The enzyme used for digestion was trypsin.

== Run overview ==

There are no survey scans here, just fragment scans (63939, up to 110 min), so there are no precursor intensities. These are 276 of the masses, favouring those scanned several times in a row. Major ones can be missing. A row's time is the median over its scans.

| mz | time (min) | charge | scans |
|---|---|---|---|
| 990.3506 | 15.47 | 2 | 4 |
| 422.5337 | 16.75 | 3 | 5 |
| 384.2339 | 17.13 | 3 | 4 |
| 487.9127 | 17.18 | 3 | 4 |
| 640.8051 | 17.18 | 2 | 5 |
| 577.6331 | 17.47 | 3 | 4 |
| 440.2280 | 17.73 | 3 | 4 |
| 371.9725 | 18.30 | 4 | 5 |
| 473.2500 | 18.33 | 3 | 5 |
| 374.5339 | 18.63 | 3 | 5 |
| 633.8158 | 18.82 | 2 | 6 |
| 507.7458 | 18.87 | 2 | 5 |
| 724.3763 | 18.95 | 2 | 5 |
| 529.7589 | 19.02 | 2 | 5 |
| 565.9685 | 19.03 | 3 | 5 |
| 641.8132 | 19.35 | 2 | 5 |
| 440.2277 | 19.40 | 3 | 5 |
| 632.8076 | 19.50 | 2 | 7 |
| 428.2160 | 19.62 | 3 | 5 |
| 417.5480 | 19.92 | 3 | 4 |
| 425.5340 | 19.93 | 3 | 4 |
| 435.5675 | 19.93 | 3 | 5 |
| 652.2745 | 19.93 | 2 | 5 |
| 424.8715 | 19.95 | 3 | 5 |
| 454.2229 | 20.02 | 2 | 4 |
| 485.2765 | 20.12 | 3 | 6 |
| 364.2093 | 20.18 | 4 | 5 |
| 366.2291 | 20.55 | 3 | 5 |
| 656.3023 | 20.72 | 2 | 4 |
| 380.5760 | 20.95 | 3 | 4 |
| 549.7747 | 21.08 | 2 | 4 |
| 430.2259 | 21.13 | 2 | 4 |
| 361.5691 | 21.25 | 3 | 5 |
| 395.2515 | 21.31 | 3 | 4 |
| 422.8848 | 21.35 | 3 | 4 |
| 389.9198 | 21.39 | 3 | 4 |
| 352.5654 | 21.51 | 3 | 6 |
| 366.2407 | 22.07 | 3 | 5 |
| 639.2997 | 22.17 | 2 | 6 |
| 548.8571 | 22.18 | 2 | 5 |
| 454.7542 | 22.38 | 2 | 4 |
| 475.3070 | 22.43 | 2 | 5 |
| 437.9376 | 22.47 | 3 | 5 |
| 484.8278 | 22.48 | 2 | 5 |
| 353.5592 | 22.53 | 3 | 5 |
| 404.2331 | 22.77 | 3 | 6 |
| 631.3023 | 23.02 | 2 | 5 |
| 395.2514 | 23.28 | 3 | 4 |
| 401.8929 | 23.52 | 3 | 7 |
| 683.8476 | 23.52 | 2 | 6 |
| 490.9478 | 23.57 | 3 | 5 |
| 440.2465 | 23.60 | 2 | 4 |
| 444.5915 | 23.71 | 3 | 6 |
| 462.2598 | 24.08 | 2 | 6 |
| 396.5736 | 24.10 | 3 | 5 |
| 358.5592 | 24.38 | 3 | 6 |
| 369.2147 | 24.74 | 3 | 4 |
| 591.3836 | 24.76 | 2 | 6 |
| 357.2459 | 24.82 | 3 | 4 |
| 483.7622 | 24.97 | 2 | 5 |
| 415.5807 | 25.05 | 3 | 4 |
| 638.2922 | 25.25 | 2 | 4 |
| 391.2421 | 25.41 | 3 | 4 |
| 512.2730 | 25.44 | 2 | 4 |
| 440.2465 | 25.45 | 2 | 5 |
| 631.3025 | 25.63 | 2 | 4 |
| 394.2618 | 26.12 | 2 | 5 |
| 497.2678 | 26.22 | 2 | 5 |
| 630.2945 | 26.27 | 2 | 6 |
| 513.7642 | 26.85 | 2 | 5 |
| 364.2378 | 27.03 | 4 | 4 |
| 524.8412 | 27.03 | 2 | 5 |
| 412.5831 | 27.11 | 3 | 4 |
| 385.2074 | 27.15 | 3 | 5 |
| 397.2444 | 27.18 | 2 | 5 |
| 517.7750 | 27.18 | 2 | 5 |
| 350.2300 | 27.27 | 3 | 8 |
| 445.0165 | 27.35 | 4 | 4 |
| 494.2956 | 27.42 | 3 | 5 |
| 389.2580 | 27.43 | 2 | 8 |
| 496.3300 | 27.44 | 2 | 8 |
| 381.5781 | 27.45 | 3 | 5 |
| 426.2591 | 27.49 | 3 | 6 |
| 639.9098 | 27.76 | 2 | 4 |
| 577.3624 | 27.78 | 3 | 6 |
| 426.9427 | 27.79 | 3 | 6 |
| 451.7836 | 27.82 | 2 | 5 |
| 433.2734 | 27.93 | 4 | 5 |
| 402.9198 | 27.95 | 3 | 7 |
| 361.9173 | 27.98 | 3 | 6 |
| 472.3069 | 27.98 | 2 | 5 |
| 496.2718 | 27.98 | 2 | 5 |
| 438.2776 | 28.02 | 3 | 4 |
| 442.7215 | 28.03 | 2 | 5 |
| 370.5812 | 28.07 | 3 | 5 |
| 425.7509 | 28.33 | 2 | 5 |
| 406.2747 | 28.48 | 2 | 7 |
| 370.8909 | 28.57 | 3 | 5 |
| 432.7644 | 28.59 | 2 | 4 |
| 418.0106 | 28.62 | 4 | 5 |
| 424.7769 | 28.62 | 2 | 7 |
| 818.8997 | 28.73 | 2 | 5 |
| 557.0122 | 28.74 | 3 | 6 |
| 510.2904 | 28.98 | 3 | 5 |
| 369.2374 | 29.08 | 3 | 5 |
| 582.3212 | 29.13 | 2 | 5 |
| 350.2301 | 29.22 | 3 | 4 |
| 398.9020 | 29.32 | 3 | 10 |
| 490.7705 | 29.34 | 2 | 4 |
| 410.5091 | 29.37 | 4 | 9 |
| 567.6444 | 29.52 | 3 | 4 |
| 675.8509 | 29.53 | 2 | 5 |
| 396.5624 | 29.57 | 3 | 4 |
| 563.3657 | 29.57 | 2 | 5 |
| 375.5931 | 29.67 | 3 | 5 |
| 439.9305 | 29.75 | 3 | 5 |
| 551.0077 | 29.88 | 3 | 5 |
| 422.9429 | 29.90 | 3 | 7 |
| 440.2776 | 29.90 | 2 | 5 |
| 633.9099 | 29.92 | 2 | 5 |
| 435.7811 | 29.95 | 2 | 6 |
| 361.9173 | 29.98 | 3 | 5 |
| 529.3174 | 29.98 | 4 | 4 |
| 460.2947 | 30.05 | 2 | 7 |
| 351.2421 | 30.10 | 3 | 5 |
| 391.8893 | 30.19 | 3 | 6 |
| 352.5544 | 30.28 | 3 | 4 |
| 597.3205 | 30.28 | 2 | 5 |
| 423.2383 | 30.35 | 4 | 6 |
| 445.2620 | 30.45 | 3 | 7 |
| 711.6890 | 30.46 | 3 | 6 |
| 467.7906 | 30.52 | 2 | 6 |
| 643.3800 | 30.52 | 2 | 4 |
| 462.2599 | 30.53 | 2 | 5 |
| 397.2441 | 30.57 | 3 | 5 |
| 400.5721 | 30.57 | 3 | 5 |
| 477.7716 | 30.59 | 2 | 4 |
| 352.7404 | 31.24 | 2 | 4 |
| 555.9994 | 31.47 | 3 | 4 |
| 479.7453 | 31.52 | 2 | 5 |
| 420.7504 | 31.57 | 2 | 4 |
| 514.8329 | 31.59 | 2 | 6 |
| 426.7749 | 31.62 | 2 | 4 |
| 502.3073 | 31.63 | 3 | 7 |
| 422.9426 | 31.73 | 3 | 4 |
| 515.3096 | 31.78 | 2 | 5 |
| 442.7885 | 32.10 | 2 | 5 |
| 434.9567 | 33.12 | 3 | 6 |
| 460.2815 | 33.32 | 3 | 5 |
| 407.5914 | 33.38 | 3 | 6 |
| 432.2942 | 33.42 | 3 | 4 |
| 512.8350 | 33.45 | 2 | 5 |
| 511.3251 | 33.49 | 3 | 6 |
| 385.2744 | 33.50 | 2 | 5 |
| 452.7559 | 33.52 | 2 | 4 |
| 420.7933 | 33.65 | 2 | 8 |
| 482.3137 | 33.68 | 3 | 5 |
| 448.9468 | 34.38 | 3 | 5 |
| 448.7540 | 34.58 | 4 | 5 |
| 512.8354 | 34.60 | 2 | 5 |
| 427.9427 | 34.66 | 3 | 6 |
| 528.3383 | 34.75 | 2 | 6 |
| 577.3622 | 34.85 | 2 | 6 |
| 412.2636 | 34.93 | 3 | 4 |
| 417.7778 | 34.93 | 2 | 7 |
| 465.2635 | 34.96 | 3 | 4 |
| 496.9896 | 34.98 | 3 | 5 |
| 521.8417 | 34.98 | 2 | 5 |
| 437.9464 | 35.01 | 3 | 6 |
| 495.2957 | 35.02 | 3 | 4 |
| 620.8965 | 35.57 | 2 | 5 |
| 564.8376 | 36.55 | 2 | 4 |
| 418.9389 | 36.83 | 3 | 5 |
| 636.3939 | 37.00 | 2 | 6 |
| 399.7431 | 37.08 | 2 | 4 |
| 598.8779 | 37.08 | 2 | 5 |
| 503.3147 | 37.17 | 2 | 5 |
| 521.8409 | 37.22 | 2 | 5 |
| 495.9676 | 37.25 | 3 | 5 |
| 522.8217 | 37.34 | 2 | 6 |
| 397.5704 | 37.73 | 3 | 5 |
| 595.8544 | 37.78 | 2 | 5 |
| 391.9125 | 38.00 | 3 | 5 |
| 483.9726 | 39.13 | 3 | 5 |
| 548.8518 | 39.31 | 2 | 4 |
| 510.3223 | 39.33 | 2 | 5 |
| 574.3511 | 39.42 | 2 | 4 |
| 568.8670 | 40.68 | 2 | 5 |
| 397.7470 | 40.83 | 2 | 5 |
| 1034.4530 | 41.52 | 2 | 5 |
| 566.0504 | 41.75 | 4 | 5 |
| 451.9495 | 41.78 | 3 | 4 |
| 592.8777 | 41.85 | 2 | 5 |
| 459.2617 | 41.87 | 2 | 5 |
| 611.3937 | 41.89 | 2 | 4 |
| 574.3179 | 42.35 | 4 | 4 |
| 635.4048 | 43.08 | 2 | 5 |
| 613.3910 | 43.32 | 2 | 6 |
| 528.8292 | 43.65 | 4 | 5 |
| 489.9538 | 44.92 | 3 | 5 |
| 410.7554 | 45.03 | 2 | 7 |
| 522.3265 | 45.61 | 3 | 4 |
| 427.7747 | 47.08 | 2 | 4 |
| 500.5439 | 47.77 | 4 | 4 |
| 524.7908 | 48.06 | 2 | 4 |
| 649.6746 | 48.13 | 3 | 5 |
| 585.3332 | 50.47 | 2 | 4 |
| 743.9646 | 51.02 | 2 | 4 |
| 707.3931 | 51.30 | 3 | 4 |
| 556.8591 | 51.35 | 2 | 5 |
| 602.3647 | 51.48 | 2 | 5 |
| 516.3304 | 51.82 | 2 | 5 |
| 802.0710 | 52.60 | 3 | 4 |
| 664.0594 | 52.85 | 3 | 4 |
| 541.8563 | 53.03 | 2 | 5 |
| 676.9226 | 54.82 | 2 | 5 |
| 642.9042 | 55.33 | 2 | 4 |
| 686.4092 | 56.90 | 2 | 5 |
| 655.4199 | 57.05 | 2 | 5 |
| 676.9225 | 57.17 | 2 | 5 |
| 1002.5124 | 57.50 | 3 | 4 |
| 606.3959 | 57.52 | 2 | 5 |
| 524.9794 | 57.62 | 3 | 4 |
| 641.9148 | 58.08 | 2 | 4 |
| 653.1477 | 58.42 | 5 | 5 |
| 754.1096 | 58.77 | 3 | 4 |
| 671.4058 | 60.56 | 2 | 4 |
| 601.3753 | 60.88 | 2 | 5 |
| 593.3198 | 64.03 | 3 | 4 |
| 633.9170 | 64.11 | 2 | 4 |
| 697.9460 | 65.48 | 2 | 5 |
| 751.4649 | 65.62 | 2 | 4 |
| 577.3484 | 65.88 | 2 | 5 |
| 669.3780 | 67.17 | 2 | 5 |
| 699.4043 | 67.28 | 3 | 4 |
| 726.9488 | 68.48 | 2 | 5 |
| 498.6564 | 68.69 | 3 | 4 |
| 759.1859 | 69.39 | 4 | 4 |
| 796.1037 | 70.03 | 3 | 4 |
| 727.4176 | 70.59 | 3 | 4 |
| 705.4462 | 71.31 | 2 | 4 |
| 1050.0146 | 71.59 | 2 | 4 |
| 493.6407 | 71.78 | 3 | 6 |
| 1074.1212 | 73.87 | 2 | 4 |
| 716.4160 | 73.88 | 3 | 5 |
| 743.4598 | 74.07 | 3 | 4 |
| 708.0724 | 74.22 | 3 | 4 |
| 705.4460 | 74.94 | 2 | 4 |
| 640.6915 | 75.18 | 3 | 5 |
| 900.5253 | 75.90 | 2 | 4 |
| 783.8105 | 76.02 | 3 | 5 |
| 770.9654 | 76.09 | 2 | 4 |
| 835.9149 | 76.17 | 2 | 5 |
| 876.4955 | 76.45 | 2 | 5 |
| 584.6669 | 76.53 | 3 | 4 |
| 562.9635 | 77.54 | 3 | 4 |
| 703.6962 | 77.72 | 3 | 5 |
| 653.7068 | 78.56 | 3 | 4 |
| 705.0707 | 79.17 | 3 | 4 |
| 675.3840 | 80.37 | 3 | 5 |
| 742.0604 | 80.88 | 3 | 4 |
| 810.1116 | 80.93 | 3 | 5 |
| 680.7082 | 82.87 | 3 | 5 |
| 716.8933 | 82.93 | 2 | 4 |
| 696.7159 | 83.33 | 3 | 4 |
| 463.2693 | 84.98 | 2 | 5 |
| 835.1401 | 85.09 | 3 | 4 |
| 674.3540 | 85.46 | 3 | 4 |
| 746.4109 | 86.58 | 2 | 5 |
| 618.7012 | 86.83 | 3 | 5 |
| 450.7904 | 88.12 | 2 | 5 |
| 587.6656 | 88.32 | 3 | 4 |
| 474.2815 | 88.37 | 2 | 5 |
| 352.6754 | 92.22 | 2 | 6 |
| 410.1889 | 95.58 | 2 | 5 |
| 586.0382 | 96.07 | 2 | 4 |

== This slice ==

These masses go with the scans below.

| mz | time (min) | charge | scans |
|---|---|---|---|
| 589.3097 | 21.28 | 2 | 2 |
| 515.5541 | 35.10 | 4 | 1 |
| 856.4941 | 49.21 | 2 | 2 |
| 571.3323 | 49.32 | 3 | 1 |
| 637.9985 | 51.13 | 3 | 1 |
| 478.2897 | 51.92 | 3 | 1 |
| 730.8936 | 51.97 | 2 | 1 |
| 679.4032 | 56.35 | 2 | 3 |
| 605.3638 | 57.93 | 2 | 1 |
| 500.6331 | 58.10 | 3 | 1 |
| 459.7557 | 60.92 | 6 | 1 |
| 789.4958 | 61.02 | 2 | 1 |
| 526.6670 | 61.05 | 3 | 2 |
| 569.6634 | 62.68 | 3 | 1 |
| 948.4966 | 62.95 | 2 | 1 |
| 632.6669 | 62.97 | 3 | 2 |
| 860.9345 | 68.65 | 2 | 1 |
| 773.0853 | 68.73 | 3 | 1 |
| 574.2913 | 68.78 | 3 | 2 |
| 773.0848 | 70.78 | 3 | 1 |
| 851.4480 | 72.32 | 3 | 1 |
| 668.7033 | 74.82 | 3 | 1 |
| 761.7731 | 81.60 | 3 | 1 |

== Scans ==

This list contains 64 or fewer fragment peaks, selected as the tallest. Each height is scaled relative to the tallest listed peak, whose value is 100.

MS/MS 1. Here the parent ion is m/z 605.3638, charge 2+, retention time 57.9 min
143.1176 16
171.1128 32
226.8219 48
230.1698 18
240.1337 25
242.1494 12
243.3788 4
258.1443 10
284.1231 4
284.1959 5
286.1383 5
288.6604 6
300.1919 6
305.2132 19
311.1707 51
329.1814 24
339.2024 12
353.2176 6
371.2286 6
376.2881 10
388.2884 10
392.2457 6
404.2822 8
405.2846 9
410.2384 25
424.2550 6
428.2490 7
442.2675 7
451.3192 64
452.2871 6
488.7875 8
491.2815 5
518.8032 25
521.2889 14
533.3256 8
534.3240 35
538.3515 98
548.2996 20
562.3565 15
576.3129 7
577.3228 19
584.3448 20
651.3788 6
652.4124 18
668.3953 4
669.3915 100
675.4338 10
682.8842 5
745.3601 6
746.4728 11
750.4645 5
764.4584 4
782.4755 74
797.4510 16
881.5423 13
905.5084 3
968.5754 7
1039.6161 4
Peak annotations: 143.1176 a2+ | 171.1128 b2+ | 240.1337 int. VAS-H2O | 242.1494 b3+ | 258.1443 int. VAS | 300.1919 int. SVL | 305.2132 cleaved tag | 311.1707 b4-H2O+ | 329.1814 b4+ | 371.2286 int. ASVL | 410.2384 b5-H2O+ | 428.2490 b5+ | 451.3192 y1+ | 538.3515 y2+ | 651.3788 y3-H2O+ | 669.3915 y3+ | 764.4584 y4-H2O+ | 782.4755 y4+ | 881.5423 y5+ | 968.5754 y6+ | 1039.6161 y7+
Candidate: AVASVLMSK(tmtpro)
Probability: 0.99
Other possibilities: -

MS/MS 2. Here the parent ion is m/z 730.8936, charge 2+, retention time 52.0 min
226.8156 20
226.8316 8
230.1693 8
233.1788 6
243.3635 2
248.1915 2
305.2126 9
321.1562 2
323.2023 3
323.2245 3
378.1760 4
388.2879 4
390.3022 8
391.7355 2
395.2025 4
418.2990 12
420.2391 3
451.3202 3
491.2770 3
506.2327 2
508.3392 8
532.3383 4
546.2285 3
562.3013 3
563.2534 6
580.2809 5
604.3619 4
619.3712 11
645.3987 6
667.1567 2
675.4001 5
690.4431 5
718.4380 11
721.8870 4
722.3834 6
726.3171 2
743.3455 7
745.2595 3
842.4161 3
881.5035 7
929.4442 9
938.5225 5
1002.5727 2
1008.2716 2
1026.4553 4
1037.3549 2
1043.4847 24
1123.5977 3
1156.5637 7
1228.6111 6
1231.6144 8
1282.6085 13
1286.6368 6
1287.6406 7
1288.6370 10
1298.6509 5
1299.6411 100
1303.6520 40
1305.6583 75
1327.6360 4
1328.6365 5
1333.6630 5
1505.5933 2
Peak annotations: 305.2126 cleaved tag | 321.1562 y2-NH3+ | 378.1760 y3-NH3+ | 390.3022 a1+ | 395.2025 y3+ | 418.2990 b1+ | 506.2327 y4-NH3+ | 532.3383 b2+ | 563.2534 y5-NH3+ | 580.2809 y5+ | 619.3712 b3+ | 690.4431 a4+ | 718.4380 b4+ | 721.8870 precursor-H2O++ | 722.3834 precursor-NH3++ | 726.3171 y6-NH3+ | 743.3455 y6+ | 842.4161 y7+ | 881.5035 b5+ | 929.4442 y8+ | 938.5225 b6+ | 1026.4553 y9-NH3+ | 1043.4847 y9+ | 1123.5977 b8+
Candidate: (tmtpro)-INSVYGQGYR
Probability: 0.99
Other possibilities: -

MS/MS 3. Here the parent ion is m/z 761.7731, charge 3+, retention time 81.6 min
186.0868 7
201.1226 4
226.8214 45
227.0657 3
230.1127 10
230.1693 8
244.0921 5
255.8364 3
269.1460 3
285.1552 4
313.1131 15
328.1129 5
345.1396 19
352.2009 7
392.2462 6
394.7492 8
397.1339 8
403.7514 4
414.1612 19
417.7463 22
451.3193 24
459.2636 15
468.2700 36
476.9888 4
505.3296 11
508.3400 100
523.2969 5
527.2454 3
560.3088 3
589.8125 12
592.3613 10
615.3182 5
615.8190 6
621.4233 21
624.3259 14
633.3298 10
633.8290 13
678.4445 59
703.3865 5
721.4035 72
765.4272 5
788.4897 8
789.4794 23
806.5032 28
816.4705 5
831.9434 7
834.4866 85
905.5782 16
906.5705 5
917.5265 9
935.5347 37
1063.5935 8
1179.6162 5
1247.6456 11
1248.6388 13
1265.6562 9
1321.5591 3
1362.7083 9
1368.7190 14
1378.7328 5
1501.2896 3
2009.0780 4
Peak annotations: 186.0868 int. QG | 201.1226 int. IS | 230.1127 int. TQ | 244.0921 int. QD | 285.1552 int. VQG | 345.1396 int. TQD | 392.2462 b1+ | 403.7514 y5++ | 451.3193 y1+ | 505.3296 b2+ | 508.3400 y2+ | 592.3613 b3+ | 621.4233 y3+ | 678.4445 y4+ | 703.3865 b4-H2O+ | 721.4035 b4+ | 789.4794 y5-NH3+ | 806.5032 y5+ | 816.4705 b5-H2O+ | 834.4866 b5+ | 905.5782 y6+ | 917.5265 b6-H2O+ | 935.5347 b6+ | 1063.5935 b7+ | 1247.6456 b9-H2O+ | 1248.6388 b9-H2O+ M+1 | 1265.6562 b9+ | 1378.7328 b10+
Candidate: (tmtpro)-SISEITQDSLVQGLGK(tmtpro)
Probability: 0.99
Other possibilities: -

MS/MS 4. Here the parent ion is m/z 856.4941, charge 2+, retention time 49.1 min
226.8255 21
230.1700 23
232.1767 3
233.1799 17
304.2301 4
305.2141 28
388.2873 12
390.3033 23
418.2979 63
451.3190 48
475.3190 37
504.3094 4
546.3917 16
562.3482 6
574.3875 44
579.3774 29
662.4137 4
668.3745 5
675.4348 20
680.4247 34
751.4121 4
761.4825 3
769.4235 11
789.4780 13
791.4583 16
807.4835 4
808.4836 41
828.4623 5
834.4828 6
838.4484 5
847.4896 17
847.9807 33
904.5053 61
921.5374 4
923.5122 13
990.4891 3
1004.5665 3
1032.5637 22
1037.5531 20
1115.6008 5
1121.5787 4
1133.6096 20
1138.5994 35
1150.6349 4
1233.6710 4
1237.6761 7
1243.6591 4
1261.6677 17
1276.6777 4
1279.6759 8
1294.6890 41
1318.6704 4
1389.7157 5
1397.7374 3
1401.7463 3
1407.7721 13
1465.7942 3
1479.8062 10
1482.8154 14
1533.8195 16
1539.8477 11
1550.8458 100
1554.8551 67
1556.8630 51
Peak annotations: 305.2141 cleaved tag | 390.3033 a1+ | 418.2979 b1+ | 451.3190 y1+ | 475.3190 b2+ | 546.3917 a3+ | 562.3482 y2-NH3+ | 574.3875 b3+ | 579.3774 y2+ | 662.4137 y3-H2O+ | 675.4348 b4+ | 680.4247 y3+ | 761.4825 a5+ | 789.4780 b5+ | 791.4583 y4-NH3+ | 808.4836 y4+ | 847.4896 precursor-H2O++ | 847.9807 precursor-NH3++ | 904.5053 b6+ | 923.5122 y5+ | 1004.5665 a7+ | 1032.5637 b7+ | 1037.5531 y6+ | 1115.6008 b8-H2O+ | 1121.5787 y7-NH3+ | 1133.6096 b8+ | 1138.5994 y7+ | 1233.6710 a9+ | 1237.6761 y8+ | 1243.6591 b9-H2O+ | 1261.6677 b9+ | 1276.6777 y9-H2O+ | 1294.6890 y9+
Candidate: (tmtpro)-LGVTNDQTQK(tmtpro)
Probability: 0.99
Other possibilities: -

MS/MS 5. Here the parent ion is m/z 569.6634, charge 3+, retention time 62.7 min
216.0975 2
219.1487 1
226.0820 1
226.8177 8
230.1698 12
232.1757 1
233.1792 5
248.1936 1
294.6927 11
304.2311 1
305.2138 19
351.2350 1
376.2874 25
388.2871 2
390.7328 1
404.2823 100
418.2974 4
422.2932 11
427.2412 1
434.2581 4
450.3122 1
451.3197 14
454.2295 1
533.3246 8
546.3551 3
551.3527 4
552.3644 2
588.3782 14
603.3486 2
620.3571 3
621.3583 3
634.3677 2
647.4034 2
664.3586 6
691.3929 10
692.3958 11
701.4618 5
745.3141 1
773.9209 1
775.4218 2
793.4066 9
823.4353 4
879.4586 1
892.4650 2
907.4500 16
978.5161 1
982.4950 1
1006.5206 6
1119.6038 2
Peak annotations: 294.6927 y2++ | 305.2138 cleaved tag | 351.2350 y3++ | 434.2581 b1+ | 451.3197 y1+ | 533.3246 b2+ | 588.3782 y2+ | 664.3586 b3+ | 701.4618 y3+ | 793.4066 b4+ | 879.4586 a5+ | 907.4500 b5+ | 1006.5206 b6+ | 1119.6038 b7+
Candidate: (tmtpro)-EVMENVLHK(tmtpro)
Probability: 0.99
Other possibilities: -

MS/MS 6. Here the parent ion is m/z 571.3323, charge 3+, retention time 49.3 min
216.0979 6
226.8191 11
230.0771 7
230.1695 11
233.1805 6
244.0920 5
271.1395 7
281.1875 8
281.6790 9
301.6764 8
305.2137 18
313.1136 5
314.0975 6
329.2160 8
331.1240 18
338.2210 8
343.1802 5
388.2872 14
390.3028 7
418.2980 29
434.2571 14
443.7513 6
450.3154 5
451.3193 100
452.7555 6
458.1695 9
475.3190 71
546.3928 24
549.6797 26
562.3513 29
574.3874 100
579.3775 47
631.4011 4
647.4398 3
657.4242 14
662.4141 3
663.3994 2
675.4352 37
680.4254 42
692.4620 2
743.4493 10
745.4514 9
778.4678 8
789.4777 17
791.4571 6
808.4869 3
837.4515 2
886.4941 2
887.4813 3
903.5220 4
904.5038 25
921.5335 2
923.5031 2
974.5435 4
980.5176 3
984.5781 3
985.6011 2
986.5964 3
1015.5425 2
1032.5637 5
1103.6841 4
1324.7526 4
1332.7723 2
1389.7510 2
Same neutral mass as scan 4, at another charge and at about the same time. The peaks in common include scan 4's b5+, b6+, b7+, y1+, y2+, y3+, y4+ and y5+.
Peak annotations: 216.0979 int. TN | 230.0771 int. ND | 244.0920 int. DQ | 281.6790 y2-NH3++ | 305.2137 cleaved tag | 313.1136 int. TND-H2O | 331.1240 int. TND | 390.3028 a1+ | 418.2980 b1+ | 451.3193 y1+ | 475.3190 b2+ | 546.3928 a3+ | 562.3513 y2-NH3+ | 574.3874 b3+ | 579.3775 y2+ | 647.4398 a4+ | 657.4242 b4-H2O+ | 662.4141 y3-H2O+ | 663.3994 y3-NH3+ | 675.4352 b4+ | 680.4254 y3+ | 789.4777 b5+ | 791.4571 y4-NH3+ | 808.4869 y4+ | 886.4941 b6-H2O+ | 887.4813 b6-NH3+ | 904.5038 b6+ | 923.5031 y5+ | 1015.5425 b7-NH3+ | 1032.5637 b7+
Candidate: (tmtpro)-LGVTNDQTQK(tmtpro)
Probability: 0.99
Other possibilities: -

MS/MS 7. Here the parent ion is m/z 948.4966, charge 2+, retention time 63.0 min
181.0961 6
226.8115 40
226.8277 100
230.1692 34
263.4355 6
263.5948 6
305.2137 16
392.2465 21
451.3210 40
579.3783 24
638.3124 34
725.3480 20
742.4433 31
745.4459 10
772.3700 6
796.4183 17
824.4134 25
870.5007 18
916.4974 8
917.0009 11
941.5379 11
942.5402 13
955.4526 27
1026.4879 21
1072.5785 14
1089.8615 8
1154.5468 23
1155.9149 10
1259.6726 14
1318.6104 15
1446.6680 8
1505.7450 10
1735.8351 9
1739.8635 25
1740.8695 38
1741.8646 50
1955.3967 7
Peak annotations: 305.2137 cleaved tag | 392.2465 b1+ | 451.3210 y1+ | 579.3783 y2+ | 638.3124 b3+ | 725.3480 b4+ | 742.4433 y3+ | 796.4183 a5+ | 824.4134 b5+ | 870.5007 y4+ | 941.5379 y5+ | 942.5402 y5+ M+1 | 955.4526 b6+ | 1026.4879 b7+ | 1072.5785 y6+ | 1154.5468 b8+
Candidate: (tmtpro)-SMDSVMAQYQK(tmtpro)
Probability: 0.99
Other possibilities: -

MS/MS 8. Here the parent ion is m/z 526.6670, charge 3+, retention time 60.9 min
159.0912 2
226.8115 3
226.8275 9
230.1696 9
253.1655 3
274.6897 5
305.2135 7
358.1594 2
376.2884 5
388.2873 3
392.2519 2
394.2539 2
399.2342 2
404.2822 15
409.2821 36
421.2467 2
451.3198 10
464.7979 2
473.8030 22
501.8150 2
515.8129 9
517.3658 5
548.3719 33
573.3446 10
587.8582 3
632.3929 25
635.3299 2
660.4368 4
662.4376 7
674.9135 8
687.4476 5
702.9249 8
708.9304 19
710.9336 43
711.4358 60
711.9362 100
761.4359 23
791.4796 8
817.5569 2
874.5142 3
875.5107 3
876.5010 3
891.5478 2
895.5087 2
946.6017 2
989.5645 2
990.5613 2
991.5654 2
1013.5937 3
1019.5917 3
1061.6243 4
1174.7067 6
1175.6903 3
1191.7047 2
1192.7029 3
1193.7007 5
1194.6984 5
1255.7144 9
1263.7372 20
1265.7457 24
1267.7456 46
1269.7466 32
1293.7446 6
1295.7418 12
Peak annotations: 274.6897 y2++ | 305.2135 cleaved tag | 358.1594 int. IDE | 376.2884 a1+ | 399.2342 int. ELR | 404.2822 b1+ | 409.2821 y4++ | 451.3198 y1+ | 464.7979 y5-H2O++ | 473.8030 y5++ | 515.8129 b6++ | 517.3658 b2+ | 548.3719 y2+ | 587.8582 y7++ | 632.3929 b3+ | 687.4476 y3-NH3+ | 761.4359 b4+ | 817.5569 y4+ | 874.5142 b5+ | 875.5107 b5+ M+1 | 946.6017 y5+ | 1013.5937 b6-NH3+ | 1061.6243 y6+ | 1174.7067 y7+
Candidate: (tmtpro)-VIDELRPK(tmtpro)
Probability: 0.99
Other possibilities: -

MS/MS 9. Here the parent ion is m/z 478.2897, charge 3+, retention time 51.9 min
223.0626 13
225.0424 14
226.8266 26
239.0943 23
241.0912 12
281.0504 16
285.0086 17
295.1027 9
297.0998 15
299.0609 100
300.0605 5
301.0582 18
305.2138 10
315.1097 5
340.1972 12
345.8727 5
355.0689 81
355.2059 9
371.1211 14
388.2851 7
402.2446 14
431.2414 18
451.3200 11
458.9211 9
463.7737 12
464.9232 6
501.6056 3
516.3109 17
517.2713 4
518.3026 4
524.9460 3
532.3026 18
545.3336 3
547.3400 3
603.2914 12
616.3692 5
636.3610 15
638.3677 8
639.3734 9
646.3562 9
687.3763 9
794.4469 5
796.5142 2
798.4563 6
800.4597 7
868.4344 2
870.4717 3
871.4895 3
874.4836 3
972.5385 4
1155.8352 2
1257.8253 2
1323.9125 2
Peak annotations: 305.2138 cleaved tag | 402.2446 y3+ | 516.3109 b7++ | 517.2713 y4+ | 545.3336 b2-NH3+ | 616.3692 b3-NH3+ | 687.3763 y6+ | 800.4597 y7+ | 871.4895 y8+ | 972.5385 y9+
Candidate: (tmtpro)-RTALGIDINR
Probability: 0.90
Other possibilities: -

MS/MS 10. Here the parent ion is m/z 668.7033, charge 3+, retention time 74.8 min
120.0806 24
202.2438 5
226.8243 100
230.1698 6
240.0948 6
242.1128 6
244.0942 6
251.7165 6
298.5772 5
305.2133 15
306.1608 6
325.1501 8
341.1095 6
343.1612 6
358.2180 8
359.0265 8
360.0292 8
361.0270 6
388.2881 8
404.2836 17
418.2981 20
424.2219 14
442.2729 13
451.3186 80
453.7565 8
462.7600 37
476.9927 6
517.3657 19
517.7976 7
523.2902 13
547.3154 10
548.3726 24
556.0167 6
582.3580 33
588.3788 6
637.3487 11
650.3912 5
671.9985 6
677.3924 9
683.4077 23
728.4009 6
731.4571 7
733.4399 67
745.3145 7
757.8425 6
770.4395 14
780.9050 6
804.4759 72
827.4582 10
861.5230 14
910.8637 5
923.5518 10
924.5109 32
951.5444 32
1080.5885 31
Peak annotations: 120.0806 immonium F | 242.1128 int. PGS | 305.2133 cleaved tag | 343.1612 int. PGST | 418.2981 b1+ | 451.3186 y1+ | 453.7565 y6-H2O++ | 462.7600 y6++ | 517.3657 b2+ | 582.3580 y2+ | 683.4077 y3+ | 733.4399 b4+ | 770.4395 y4+ | 804.4759 b5+ | 827.4582 y5+ | 923.5518 a6+ | 924.5109 y6+ | 951.5444 b6+ | 1080.5885 b7+
Candidate: (tmtpro)-IVTDAFEPGSTMK(tmtpro)
Probability: 0.99
Other possibilities: -

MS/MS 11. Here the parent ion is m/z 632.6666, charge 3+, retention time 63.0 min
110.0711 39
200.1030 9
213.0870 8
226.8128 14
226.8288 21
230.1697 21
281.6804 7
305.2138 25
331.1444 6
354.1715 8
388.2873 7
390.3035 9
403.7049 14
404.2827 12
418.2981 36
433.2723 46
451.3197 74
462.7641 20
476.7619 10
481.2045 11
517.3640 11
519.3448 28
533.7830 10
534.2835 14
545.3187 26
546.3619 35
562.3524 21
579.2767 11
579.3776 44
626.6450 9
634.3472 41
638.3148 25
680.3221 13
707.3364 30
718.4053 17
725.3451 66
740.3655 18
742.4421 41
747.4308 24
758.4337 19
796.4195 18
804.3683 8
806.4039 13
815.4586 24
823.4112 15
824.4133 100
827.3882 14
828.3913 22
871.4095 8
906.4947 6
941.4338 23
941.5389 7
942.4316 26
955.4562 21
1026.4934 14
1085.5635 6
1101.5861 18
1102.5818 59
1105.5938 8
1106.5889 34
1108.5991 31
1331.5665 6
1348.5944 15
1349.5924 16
The same neutral mass as scan 7, at another charge and at about the same time. The peaks in common include that scan's b4+, b5+, b6+, b7+, y1+, y2+, y3+ and y5+.
Peak annotations: 281.6804 y2-NH3++ | 305.2138 cleaved tag | 331.1444 int. MAQ | 451.3197 y1+ | 462.7641 y5-NH3++ | 562.3524 y2-NH3+ | 579.3776 y2+ | 638.3148 b3+ | 707.3364 b4-H2O+ | 725.3451 b4+ | 742.4421 y3+ | 796.4195 a5+ | 806.4039 b5-H2O+ | 824.4133 b5+ | 941.5389 y5+ | 955.4562 b6+ | 1026.4934 b7+
Candidate: (tmtpro)-SMDSVMAQYQK(tmtpro)
Probability: 0.99
Other possibilities: -

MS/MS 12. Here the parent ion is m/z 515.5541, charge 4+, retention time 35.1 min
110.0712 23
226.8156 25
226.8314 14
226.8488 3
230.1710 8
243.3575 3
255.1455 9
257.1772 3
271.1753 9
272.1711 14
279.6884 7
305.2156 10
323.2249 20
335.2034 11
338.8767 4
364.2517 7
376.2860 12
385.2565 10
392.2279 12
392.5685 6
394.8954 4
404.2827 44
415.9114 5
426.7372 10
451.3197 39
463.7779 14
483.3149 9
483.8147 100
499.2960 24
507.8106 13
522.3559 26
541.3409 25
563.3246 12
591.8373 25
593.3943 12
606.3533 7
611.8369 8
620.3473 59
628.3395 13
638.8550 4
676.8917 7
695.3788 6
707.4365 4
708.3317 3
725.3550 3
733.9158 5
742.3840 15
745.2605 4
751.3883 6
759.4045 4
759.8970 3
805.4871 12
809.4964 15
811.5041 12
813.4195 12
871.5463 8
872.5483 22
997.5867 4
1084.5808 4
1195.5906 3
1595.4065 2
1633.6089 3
Peak annotations: 110.0712 immonium H | 305.2156 cleaved tag | 394.8954 b9+++ | 451.3197 y1+ | 463.7779 b6++ | 499.2960 b7++ | 522.3559 y2+ | 563.3246 b8++ | 591.8373 b9++ | 593.3943 y3+ | 611.8369 b10-NH3++ | 620.3473 b10++ | 676.8917 b11++ | 707.4365 y4+ | 733.9158 b12++ | 997.5867 b7+
Candidate: (tmtpro)-RAHSVAAQGGINAAK(tmtpro)
Probability: 0.99
Other possibilities: -

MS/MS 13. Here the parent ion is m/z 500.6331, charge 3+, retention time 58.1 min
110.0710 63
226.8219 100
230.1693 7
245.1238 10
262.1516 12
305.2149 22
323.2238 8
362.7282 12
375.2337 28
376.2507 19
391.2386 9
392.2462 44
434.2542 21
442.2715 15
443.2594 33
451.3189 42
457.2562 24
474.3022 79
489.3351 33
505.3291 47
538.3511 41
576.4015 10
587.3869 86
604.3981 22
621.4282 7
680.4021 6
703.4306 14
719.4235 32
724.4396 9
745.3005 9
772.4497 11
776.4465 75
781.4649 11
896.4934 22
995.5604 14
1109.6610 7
Peak annotations: 110.0710 immonium H | 245.1238 y2-NH3+ | 262.1516 y2+ | 305.2149 cleaved tag | 362.7282 y6++ | 375.2337 y3+ | 391.2386 y7++ | 392.2462 b1+ | 457.2562 b6++ | 474.3022 y4+ | 505.3291 b2+ | 576.4015 a3+ | 587.3869 y5+ | 604.3981 b3+ | 719.4235 b4+ | 724.4396 y6+ | 776.4465 b5+ | 781.4649 y7+ | 896.4934 y8+ | 995.5604 y9+
Candidate: (tmtpro)-SIVDGHIVLSR
Probability: 0.99
Other possibilities: -

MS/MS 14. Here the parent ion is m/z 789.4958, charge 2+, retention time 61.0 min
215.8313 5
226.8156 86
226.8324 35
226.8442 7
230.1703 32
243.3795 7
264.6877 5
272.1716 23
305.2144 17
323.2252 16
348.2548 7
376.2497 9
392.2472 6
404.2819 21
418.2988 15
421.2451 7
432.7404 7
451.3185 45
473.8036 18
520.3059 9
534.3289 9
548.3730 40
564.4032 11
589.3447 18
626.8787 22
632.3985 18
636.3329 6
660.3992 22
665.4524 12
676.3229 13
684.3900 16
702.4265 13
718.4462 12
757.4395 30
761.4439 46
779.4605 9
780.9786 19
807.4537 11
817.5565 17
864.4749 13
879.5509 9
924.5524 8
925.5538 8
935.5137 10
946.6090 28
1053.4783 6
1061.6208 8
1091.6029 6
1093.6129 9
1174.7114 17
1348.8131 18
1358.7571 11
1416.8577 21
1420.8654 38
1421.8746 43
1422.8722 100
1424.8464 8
Same neutral mass as scan 8, at another charge and at about the same time. Recurring here: scan 8's b4+, y1+, y2+, y4+, y5+, y5++, y6+ and y7+.
Peak annotations: 305.2144 cleaved tag | 404.2819 b1+ | 451.3185 y1+ | 473.8036 y5++ | 548.3730 y2+ | 632.3985 b3+ | 761.4439 b4+ | 780.9786 precursor-NH3++ | 817.5565 y4+ | 946.6090 y5+ | 1061.6208 y6+ | 1174.7114 y7+
Candidate: (tmtpro)-VIDELRPK(tmtpro)
Probability: 0.99
Other possibilities: -
Likely co-fragmented peptide: (tmtpro)-SQSTVGAGDSM(ox)VGAMTLK(tmtpro) [z=3] - 520.3059 b2+ | 564.4032 y2+ | 665.4524 y3+ | 807.4537 b5+ | 864.4749 b6+ | 924.5524 y6+ | 935.5137 b7+

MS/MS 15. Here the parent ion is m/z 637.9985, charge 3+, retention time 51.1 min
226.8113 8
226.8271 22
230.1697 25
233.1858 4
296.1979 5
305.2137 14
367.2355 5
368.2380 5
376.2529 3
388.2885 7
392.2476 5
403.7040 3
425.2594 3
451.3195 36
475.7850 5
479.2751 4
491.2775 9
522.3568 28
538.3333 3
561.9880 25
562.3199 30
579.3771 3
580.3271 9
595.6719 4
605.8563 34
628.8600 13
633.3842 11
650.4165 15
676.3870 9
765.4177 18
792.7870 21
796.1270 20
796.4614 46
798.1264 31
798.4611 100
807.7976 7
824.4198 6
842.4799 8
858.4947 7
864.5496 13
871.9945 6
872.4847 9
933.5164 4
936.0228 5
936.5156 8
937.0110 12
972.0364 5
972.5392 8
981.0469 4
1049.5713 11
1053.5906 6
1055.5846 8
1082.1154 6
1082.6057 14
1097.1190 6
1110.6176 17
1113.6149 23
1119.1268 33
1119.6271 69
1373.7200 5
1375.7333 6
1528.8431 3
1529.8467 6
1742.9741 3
Compared with scan 7, this peptide measures about 16.00 Da heavier. The peaks in common include scan 7's b1+, b5+, y1+ and y2+.
Peak annotations: 305.2137 cleaved tag | 392.2476 b1+ | 451.3195 y1+ | 579.3771 y2+ | 824.4198 b5+
Candidate: (tmtpro)-SMDSVM(ox)AQYQK(tmtpro)
Probability: 0.85
Other possibilities: -

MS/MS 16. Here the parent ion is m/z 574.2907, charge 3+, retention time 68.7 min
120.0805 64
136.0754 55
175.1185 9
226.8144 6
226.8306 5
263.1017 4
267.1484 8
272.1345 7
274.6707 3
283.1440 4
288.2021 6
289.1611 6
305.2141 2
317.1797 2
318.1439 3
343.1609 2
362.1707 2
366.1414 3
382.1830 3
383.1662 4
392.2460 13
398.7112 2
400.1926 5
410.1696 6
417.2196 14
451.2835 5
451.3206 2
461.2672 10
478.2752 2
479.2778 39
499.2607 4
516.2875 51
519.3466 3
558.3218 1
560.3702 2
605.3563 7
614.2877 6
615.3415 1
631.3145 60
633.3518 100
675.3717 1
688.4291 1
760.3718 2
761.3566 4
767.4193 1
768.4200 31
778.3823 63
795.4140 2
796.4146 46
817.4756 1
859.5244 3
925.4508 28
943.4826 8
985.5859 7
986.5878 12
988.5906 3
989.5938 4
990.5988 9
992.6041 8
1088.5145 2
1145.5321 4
Peak annotations: 120.0805 immonium F | 136.0754 immonium Y | 175.1185 y1+ | 263.1017 int. FD | 272.1345 y2-NH3+ | 289.1611 y2+ | 305.2141 cleaved tag | 318.1439 int. PGY | 343.1609 int. DVQ | 362.1707 int. FDV | 392.2460 b1+ | 400.1926 y3-NH3+ | 410.1696 int. FFD | 417.2196 y3+ | 451.2835 a2+ | 461.2672 b2-H2O+ | 479.2778 b2+ | 499.2607 y4-NH3+ | 516.2875 y4+ | 558.3218 b3-H2O+ | 605.3563 a4+ | 614.2877 y5-NH3+ | 615.3415 b4-H2O+ | 631.3145 y5+ | 633.3518 b4+ | 760.3718 y6-H2O+ | 761.3566 y6-NH3+ | 768.4200 a5+ | 778.3823 y6+ | 796.4146 b5+ | 925.4508 y7+ | 943.4826 b6+ | 1088.5145 y8+ | 1145.5321 y9+
Candidate: (tmtpro)-SSPGYFFDVQNR
Probability: 0.99
Other possibilities: -

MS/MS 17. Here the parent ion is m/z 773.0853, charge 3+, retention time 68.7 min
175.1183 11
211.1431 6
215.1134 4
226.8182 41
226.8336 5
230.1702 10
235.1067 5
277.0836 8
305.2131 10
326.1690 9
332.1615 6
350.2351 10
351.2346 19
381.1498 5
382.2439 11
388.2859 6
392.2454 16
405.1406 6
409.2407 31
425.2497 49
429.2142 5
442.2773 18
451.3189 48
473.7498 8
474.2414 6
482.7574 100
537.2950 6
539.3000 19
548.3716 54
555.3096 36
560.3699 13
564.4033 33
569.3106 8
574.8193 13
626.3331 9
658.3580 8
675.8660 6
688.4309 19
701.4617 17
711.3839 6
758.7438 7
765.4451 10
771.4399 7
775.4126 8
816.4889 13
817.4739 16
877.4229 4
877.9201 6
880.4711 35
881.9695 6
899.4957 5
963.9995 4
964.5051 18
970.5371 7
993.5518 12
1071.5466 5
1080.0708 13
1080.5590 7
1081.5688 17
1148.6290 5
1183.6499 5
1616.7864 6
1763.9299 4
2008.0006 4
Peak annotations: 305.2131 cleaved tag | 326.1690 int. PLD | 351.2346 y3++ | 381.1498 int. HNE | 392.2454 b1+ | 451.3189 y1+ | 537.2950 y6++ | 555.3096 b2+ | 564.4033 y2+ | 701.4617 y3+ | 765.4451 b4+ | 816.4889 y4+ | 877.4229 b12++ | 877.9201 b12++ M+1 | 880.4711 b5+ | 881.9695 y12++ | 993.5518 b6+ | 1616.7864 b11+
Candidate: (tmtpro)-SYPLDIHNEQDHLK(tmtpro)
Probability: 0.75
Other possibilities: -

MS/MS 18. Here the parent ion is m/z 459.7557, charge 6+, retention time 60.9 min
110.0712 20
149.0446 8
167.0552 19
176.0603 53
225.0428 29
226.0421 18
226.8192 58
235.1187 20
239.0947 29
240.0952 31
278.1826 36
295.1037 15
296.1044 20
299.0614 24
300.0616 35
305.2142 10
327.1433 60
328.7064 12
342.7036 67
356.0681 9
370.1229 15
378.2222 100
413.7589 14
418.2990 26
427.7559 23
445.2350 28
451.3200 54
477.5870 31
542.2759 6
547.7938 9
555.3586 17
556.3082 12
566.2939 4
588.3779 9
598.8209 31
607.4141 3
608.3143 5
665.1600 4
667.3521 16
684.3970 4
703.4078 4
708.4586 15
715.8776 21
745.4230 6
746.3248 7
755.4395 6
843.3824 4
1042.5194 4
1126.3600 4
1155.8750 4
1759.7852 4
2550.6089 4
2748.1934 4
Peak annotations: 110.0712 immonium H | 235.1187 int. PH | 278.1826 b2++ | 305.2142 cleaved tag | 342.7036 b3++ | 378.2222 b4++ | 418.2990 b1+ | 427.7559 b5++ | 445.2350 y8+++ | 451.3200 y1+ | 477.5870 y9+++ | 542.2759 y6++ | 547.7938 b7-NH3++ | 555.3586 b2+ | 556.3082 b7++ | 588.3779 y2+ | 598.8209 y7++ | 667.3521 y8++ | 684.3970 b3+ | 703.4078 y3+ | 715.8776 y9++ | 755.4395 b4+
Candidate: (tmtpro)-LHEAVQEIVPHLNEHDHK(tmtpro)
Probability: 0.99
Other possibilities: -

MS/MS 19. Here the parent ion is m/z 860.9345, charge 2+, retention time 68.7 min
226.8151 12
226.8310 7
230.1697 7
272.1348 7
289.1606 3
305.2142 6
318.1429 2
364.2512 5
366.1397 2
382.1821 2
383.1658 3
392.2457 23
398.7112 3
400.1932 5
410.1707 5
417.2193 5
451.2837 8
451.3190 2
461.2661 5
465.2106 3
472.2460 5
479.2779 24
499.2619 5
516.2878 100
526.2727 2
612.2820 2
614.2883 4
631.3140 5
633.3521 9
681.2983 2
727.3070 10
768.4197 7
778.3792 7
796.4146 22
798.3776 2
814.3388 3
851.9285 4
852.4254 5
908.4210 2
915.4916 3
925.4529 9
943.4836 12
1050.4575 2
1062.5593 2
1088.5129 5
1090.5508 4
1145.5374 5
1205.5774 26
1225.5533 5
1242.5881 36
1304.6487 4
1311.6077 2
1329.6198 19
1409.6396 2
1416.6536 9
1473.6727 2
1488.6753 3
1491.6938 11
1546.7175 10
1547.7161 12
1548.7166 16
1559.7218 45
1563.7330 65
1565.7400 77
Same neutral mass as scan 16, in a different charge state and at about the same time. Shared peaks include that scan's y2+, y3+, y4+, y5+, y6+, y7+, y8+ and y9+.
Peak annotations: 272.1348 y2-NH3+ | 289.1606 y2+ | 305.2142 cleaved tag | 318.1429 int. PGY | 364.2512 a1+ | 392.2457 b1+ | 400.1932 y3-NH3+ | 410.1707 int. FFD | 417.2193 y3+ | 451.2837 a2+ | 461.2661 b2-H2O+ | 465.2106 int. PGYF | 479.2779 b2+ | 499.2619 y4-NH3+ | 516.2878 y4+ | 612.2820 int. PGYFF | 614.2883 y5-NH3+ | 631.3140 y5+ | 633.3521 b4+ | 727.3070 int. PGYFFD | 768.4197 a5+ | 778.3792 y6+ | 796.4146 b5+ | 851.9285 precursor-H2O++ | 852.4254 precursor-NH3++ | 908.4210 y7-NH3+ | 915.4916 a6+ | 925.4529 y7+ | 943.4836 b6+ | 1062.5593 a7+ | 1088.5129 y8+ | 1090.5508 b7+ | 1145.5374 y9+ | 1205.5774 b8+ | 1225.5533 y10-NH3+ | 1242.5881 y10+ | 1304.6487 b9+ | 1311.6077 y11-H2O+ | 1329.6198 y11+
Candidate: (tmtpro)-SSPGYFFDVQNR
Probability: 0.99
Other possibilities: -

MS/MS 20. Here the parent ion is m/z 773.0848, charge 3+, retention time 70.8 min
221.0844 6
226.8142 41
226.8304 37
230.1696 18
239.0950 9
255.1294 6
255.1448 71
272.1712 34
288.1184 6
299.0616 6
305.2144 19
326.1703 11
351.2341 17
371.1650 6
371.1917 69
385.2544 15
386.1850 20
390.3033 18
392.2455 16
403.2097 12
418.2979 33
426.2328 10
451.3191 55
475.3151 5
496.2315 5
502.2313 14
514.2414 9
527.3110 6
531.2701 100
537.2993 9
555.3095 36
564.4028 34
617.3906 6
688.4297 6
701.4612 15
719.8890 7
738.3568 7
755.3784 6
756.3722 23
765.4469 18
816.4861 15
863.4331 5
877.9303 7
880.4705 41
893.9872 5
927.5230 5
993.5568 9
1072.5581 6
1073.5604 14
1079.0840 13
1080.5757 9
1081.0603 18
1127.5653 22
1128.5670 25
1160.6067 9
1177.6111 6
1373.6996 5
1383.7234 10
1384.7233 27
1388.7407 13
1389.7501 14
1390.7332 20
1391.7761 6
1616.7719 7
Peak annotations: 305.2144 cleaved tag | 326.1703 int. PLD | 351.2341 y3++ | 392.2455 b1+ | 451.3191 y1+ | 527.3110 a2+ | 537.2993 y6++ | 555.3095 b2+ | 564.4028 y2+ | 701.4612 y3+ | 765.4469 b4+ | 816.4861 y4+ | 880.4705 b5+ | 927.5230 y5-NH3+ | 993.5568 b6+ | 1373.6996 b9+ | 1616.7719 b11+
Candidate: (tmtpro)-SYPLDIHNEQDHLK(tmtpro)
Probability: 0.75
Other possibilities: -

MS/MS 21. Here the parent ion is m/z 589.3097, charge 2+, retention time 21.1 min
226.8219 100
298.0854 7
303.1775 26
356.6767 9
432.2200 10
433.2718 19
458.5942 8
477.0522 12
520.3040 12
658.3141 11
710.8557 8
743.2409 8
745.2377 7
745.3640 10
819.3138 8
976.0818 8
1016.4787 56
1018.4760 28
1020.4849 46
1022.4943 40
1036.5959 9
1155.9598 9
Peak annotations: 303.1775 y2+ | 432.2200 y3+ | 433.2718 b1+ | 520.3040 b2+ | 658.3141 y5+
Candidate: (tmtpro)-QSPEEQR
Probability: 0.60
Other possibilities: -

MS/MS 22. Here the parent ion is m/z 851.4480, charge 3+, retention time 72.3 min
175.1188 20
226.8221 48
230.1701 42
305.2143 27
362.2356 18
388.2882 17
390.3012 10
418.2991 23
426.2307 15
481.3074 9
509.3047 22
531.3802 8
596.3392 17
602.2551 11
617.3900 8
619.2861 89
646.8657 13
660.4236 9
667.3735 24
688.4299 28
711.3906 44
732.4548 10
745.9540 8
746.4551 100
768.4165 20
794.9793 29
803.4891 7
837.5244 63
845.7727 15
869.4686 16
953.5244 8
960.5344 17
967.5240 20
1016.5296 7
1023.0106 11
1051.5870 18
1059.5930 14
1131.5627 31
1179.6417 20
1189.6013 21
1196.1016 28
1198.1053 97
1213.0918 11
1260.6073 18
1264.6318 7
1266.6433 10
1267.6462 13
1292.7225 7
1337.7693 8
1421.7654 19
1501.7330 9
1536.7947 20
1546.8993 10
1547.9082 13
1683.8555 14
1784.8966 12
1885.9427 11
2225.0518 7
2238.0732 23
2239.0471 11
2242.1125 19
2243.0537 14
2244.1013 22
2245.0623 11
Peak annotations: 175.1188 y1+ | 305.2143 cleaved tag | 362.2356 b1+ | 481.3074 a2+ | 509.3047 b2+ | 596.3392 b3+ | 602.2551 y5-NH3+ | 619.2861 y5+ | 646.8657 y8++ | 667.3735 b4+ | 711.3906 y9++ | 768.4165 b5+ | 803.4891 int. ELQK(tmtpro) | 845.7727 precursor-NH3+++ | 869.4686 b6+ | 967.5240 b12++ | 1016.5296 b7+ | 1051.5870 y6+ | 1131.5627 b8+ | 1179.6417 y7+ | 1189.6013 b16++ | 1260.6073 b9+ | 1292.7225 y8+ | 1421.7654 y9+ | 1501.7330 b11+ | 1536.7947 y10+ | 1683.8555 y11+ | 1784.8966 y12+ | 1885.9427 y13+
Candidate: (tmtpro)-GFSATTFDELQK(tmtpro)PMSER
Probability: 0.99
Other possibilities: -

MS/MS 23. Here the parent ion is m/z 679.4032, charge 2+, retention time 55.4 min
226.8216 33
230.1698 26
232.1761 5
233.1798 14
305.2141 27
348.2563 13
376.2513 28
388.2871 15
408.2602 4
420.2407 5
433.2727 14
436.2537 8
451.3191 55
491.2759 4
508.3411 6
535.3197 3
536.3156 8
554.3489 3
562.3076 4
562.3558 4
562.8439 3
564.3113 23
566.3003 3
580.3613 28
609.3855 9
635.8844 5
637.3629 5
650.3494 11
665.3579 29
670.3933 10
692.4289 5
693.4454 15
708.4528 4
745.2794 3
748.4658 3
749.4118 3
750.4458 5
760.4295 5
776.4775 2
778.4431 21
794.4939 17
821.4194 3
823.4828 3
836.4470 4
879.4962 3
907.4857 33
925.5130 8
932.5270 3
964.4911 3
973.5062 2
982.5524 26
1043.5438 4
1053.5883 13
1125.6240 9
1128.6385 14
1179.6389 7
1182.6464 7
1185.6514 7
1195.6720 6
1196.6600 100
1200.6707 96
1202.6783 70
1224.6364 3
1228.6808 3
Peak annotations: 305.2141 cleaved tag | 348.2563 a1+ | 376.2513 b1+ | 433.2727 b2+ | 451.3191 y1+ | 536.3156 a3+ | 562.3558 y2-H2O+ | 564.3113 b3+ | 580.3613 y2+ | 637.3629 a4+ | 665.3579 b4+ | 670.3933 precursor-H2O++ | 693.4454 y3+ | 750.4458 a5+ | 760.4295 b5-H2O+ | 776.4775 y4-H2O+ | 778.4431 b5+ | 794.4939 y4+ | 879.4962 a6+ | 907.4857 b6+ | 982.5524 y6+
Candidate: (tmtpro)-AGMTLEK(tmtpro)
Probability: 0.99
Other possibilities: -

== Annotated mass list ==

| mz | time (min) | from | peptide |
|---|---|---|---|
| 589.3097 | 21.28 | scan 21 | (tmtpro)-QSPEEQR (uncertain) |
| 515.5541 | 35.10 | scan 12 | (tmtpro)-RAHSVAAQGGINAAK(tmtpro) |
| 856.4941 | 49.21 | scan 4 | (tmtpro)-LGVTNDQTQK(tmtpro) |
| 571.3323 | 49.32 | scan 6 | (tmtpro)-LGVTNDQTQK(tmtpro) |
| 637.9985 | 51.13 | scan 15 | (tmtpro)-SMDSVM(ox)AQYQK(tmtpro) |
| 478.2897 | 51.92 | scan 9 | (tmtpro)-RTALGIDINR |
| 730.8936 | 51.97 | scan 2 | (tmtpro)-INSVYGQGYR |
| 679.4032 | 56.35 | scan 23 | (tmtpro)-AGMTLEK(tmtpro) |
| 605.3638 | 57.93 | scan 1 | AVASVLMSK(tmtpro) |
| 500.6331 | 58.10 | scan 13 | (tmtpro)-SIVDGHIVLSR |
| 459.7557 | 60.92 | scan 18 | (tmtpro)-LHEAVQEIVPHLNEHDHK(tmtpro) |
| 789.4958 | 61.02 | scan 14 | (tmtpro)-VIDELRPK(tmtpro) |
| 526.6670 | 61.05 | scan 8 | (tmtpro)-VIDELRPK(tmtpro) |
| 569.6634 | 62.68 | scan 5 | (tmtpro)-EVMENVLHK(tmtpro) |
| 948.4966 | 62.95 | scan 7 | (tmtpro)-SMDSVMAQYQK(tmtpro) |
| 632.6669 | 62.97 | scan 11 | (tmtpro)-SMDSVMAQYQK(tmtpro) |
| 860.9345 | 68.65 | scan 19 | (tmtpro)-SSPGYFFDVQNR |
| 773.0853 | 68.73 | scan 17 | (tmtpro)-SYPLDIHNEQDHLK(tmtpro) (uncertain) |
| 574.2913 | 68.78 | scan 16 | (tmtpro)-SSPGYFFDVQNR |
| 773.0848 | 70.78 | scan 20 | (tmtpro)-SYPLDIHNEQDHLK(tmtpro) (uncertain) |
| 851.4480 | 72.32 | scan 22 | (tmtpro)-GFSATTFDELQK(tmtpro)PMSER |
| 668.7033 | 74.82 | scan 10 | (tmtpro)-IVTDAFEPGSTMK(tmtpro) |
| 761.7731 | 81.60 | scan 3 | (tmtpro)-SISEITQDSLVQGLGK(tmtpro) |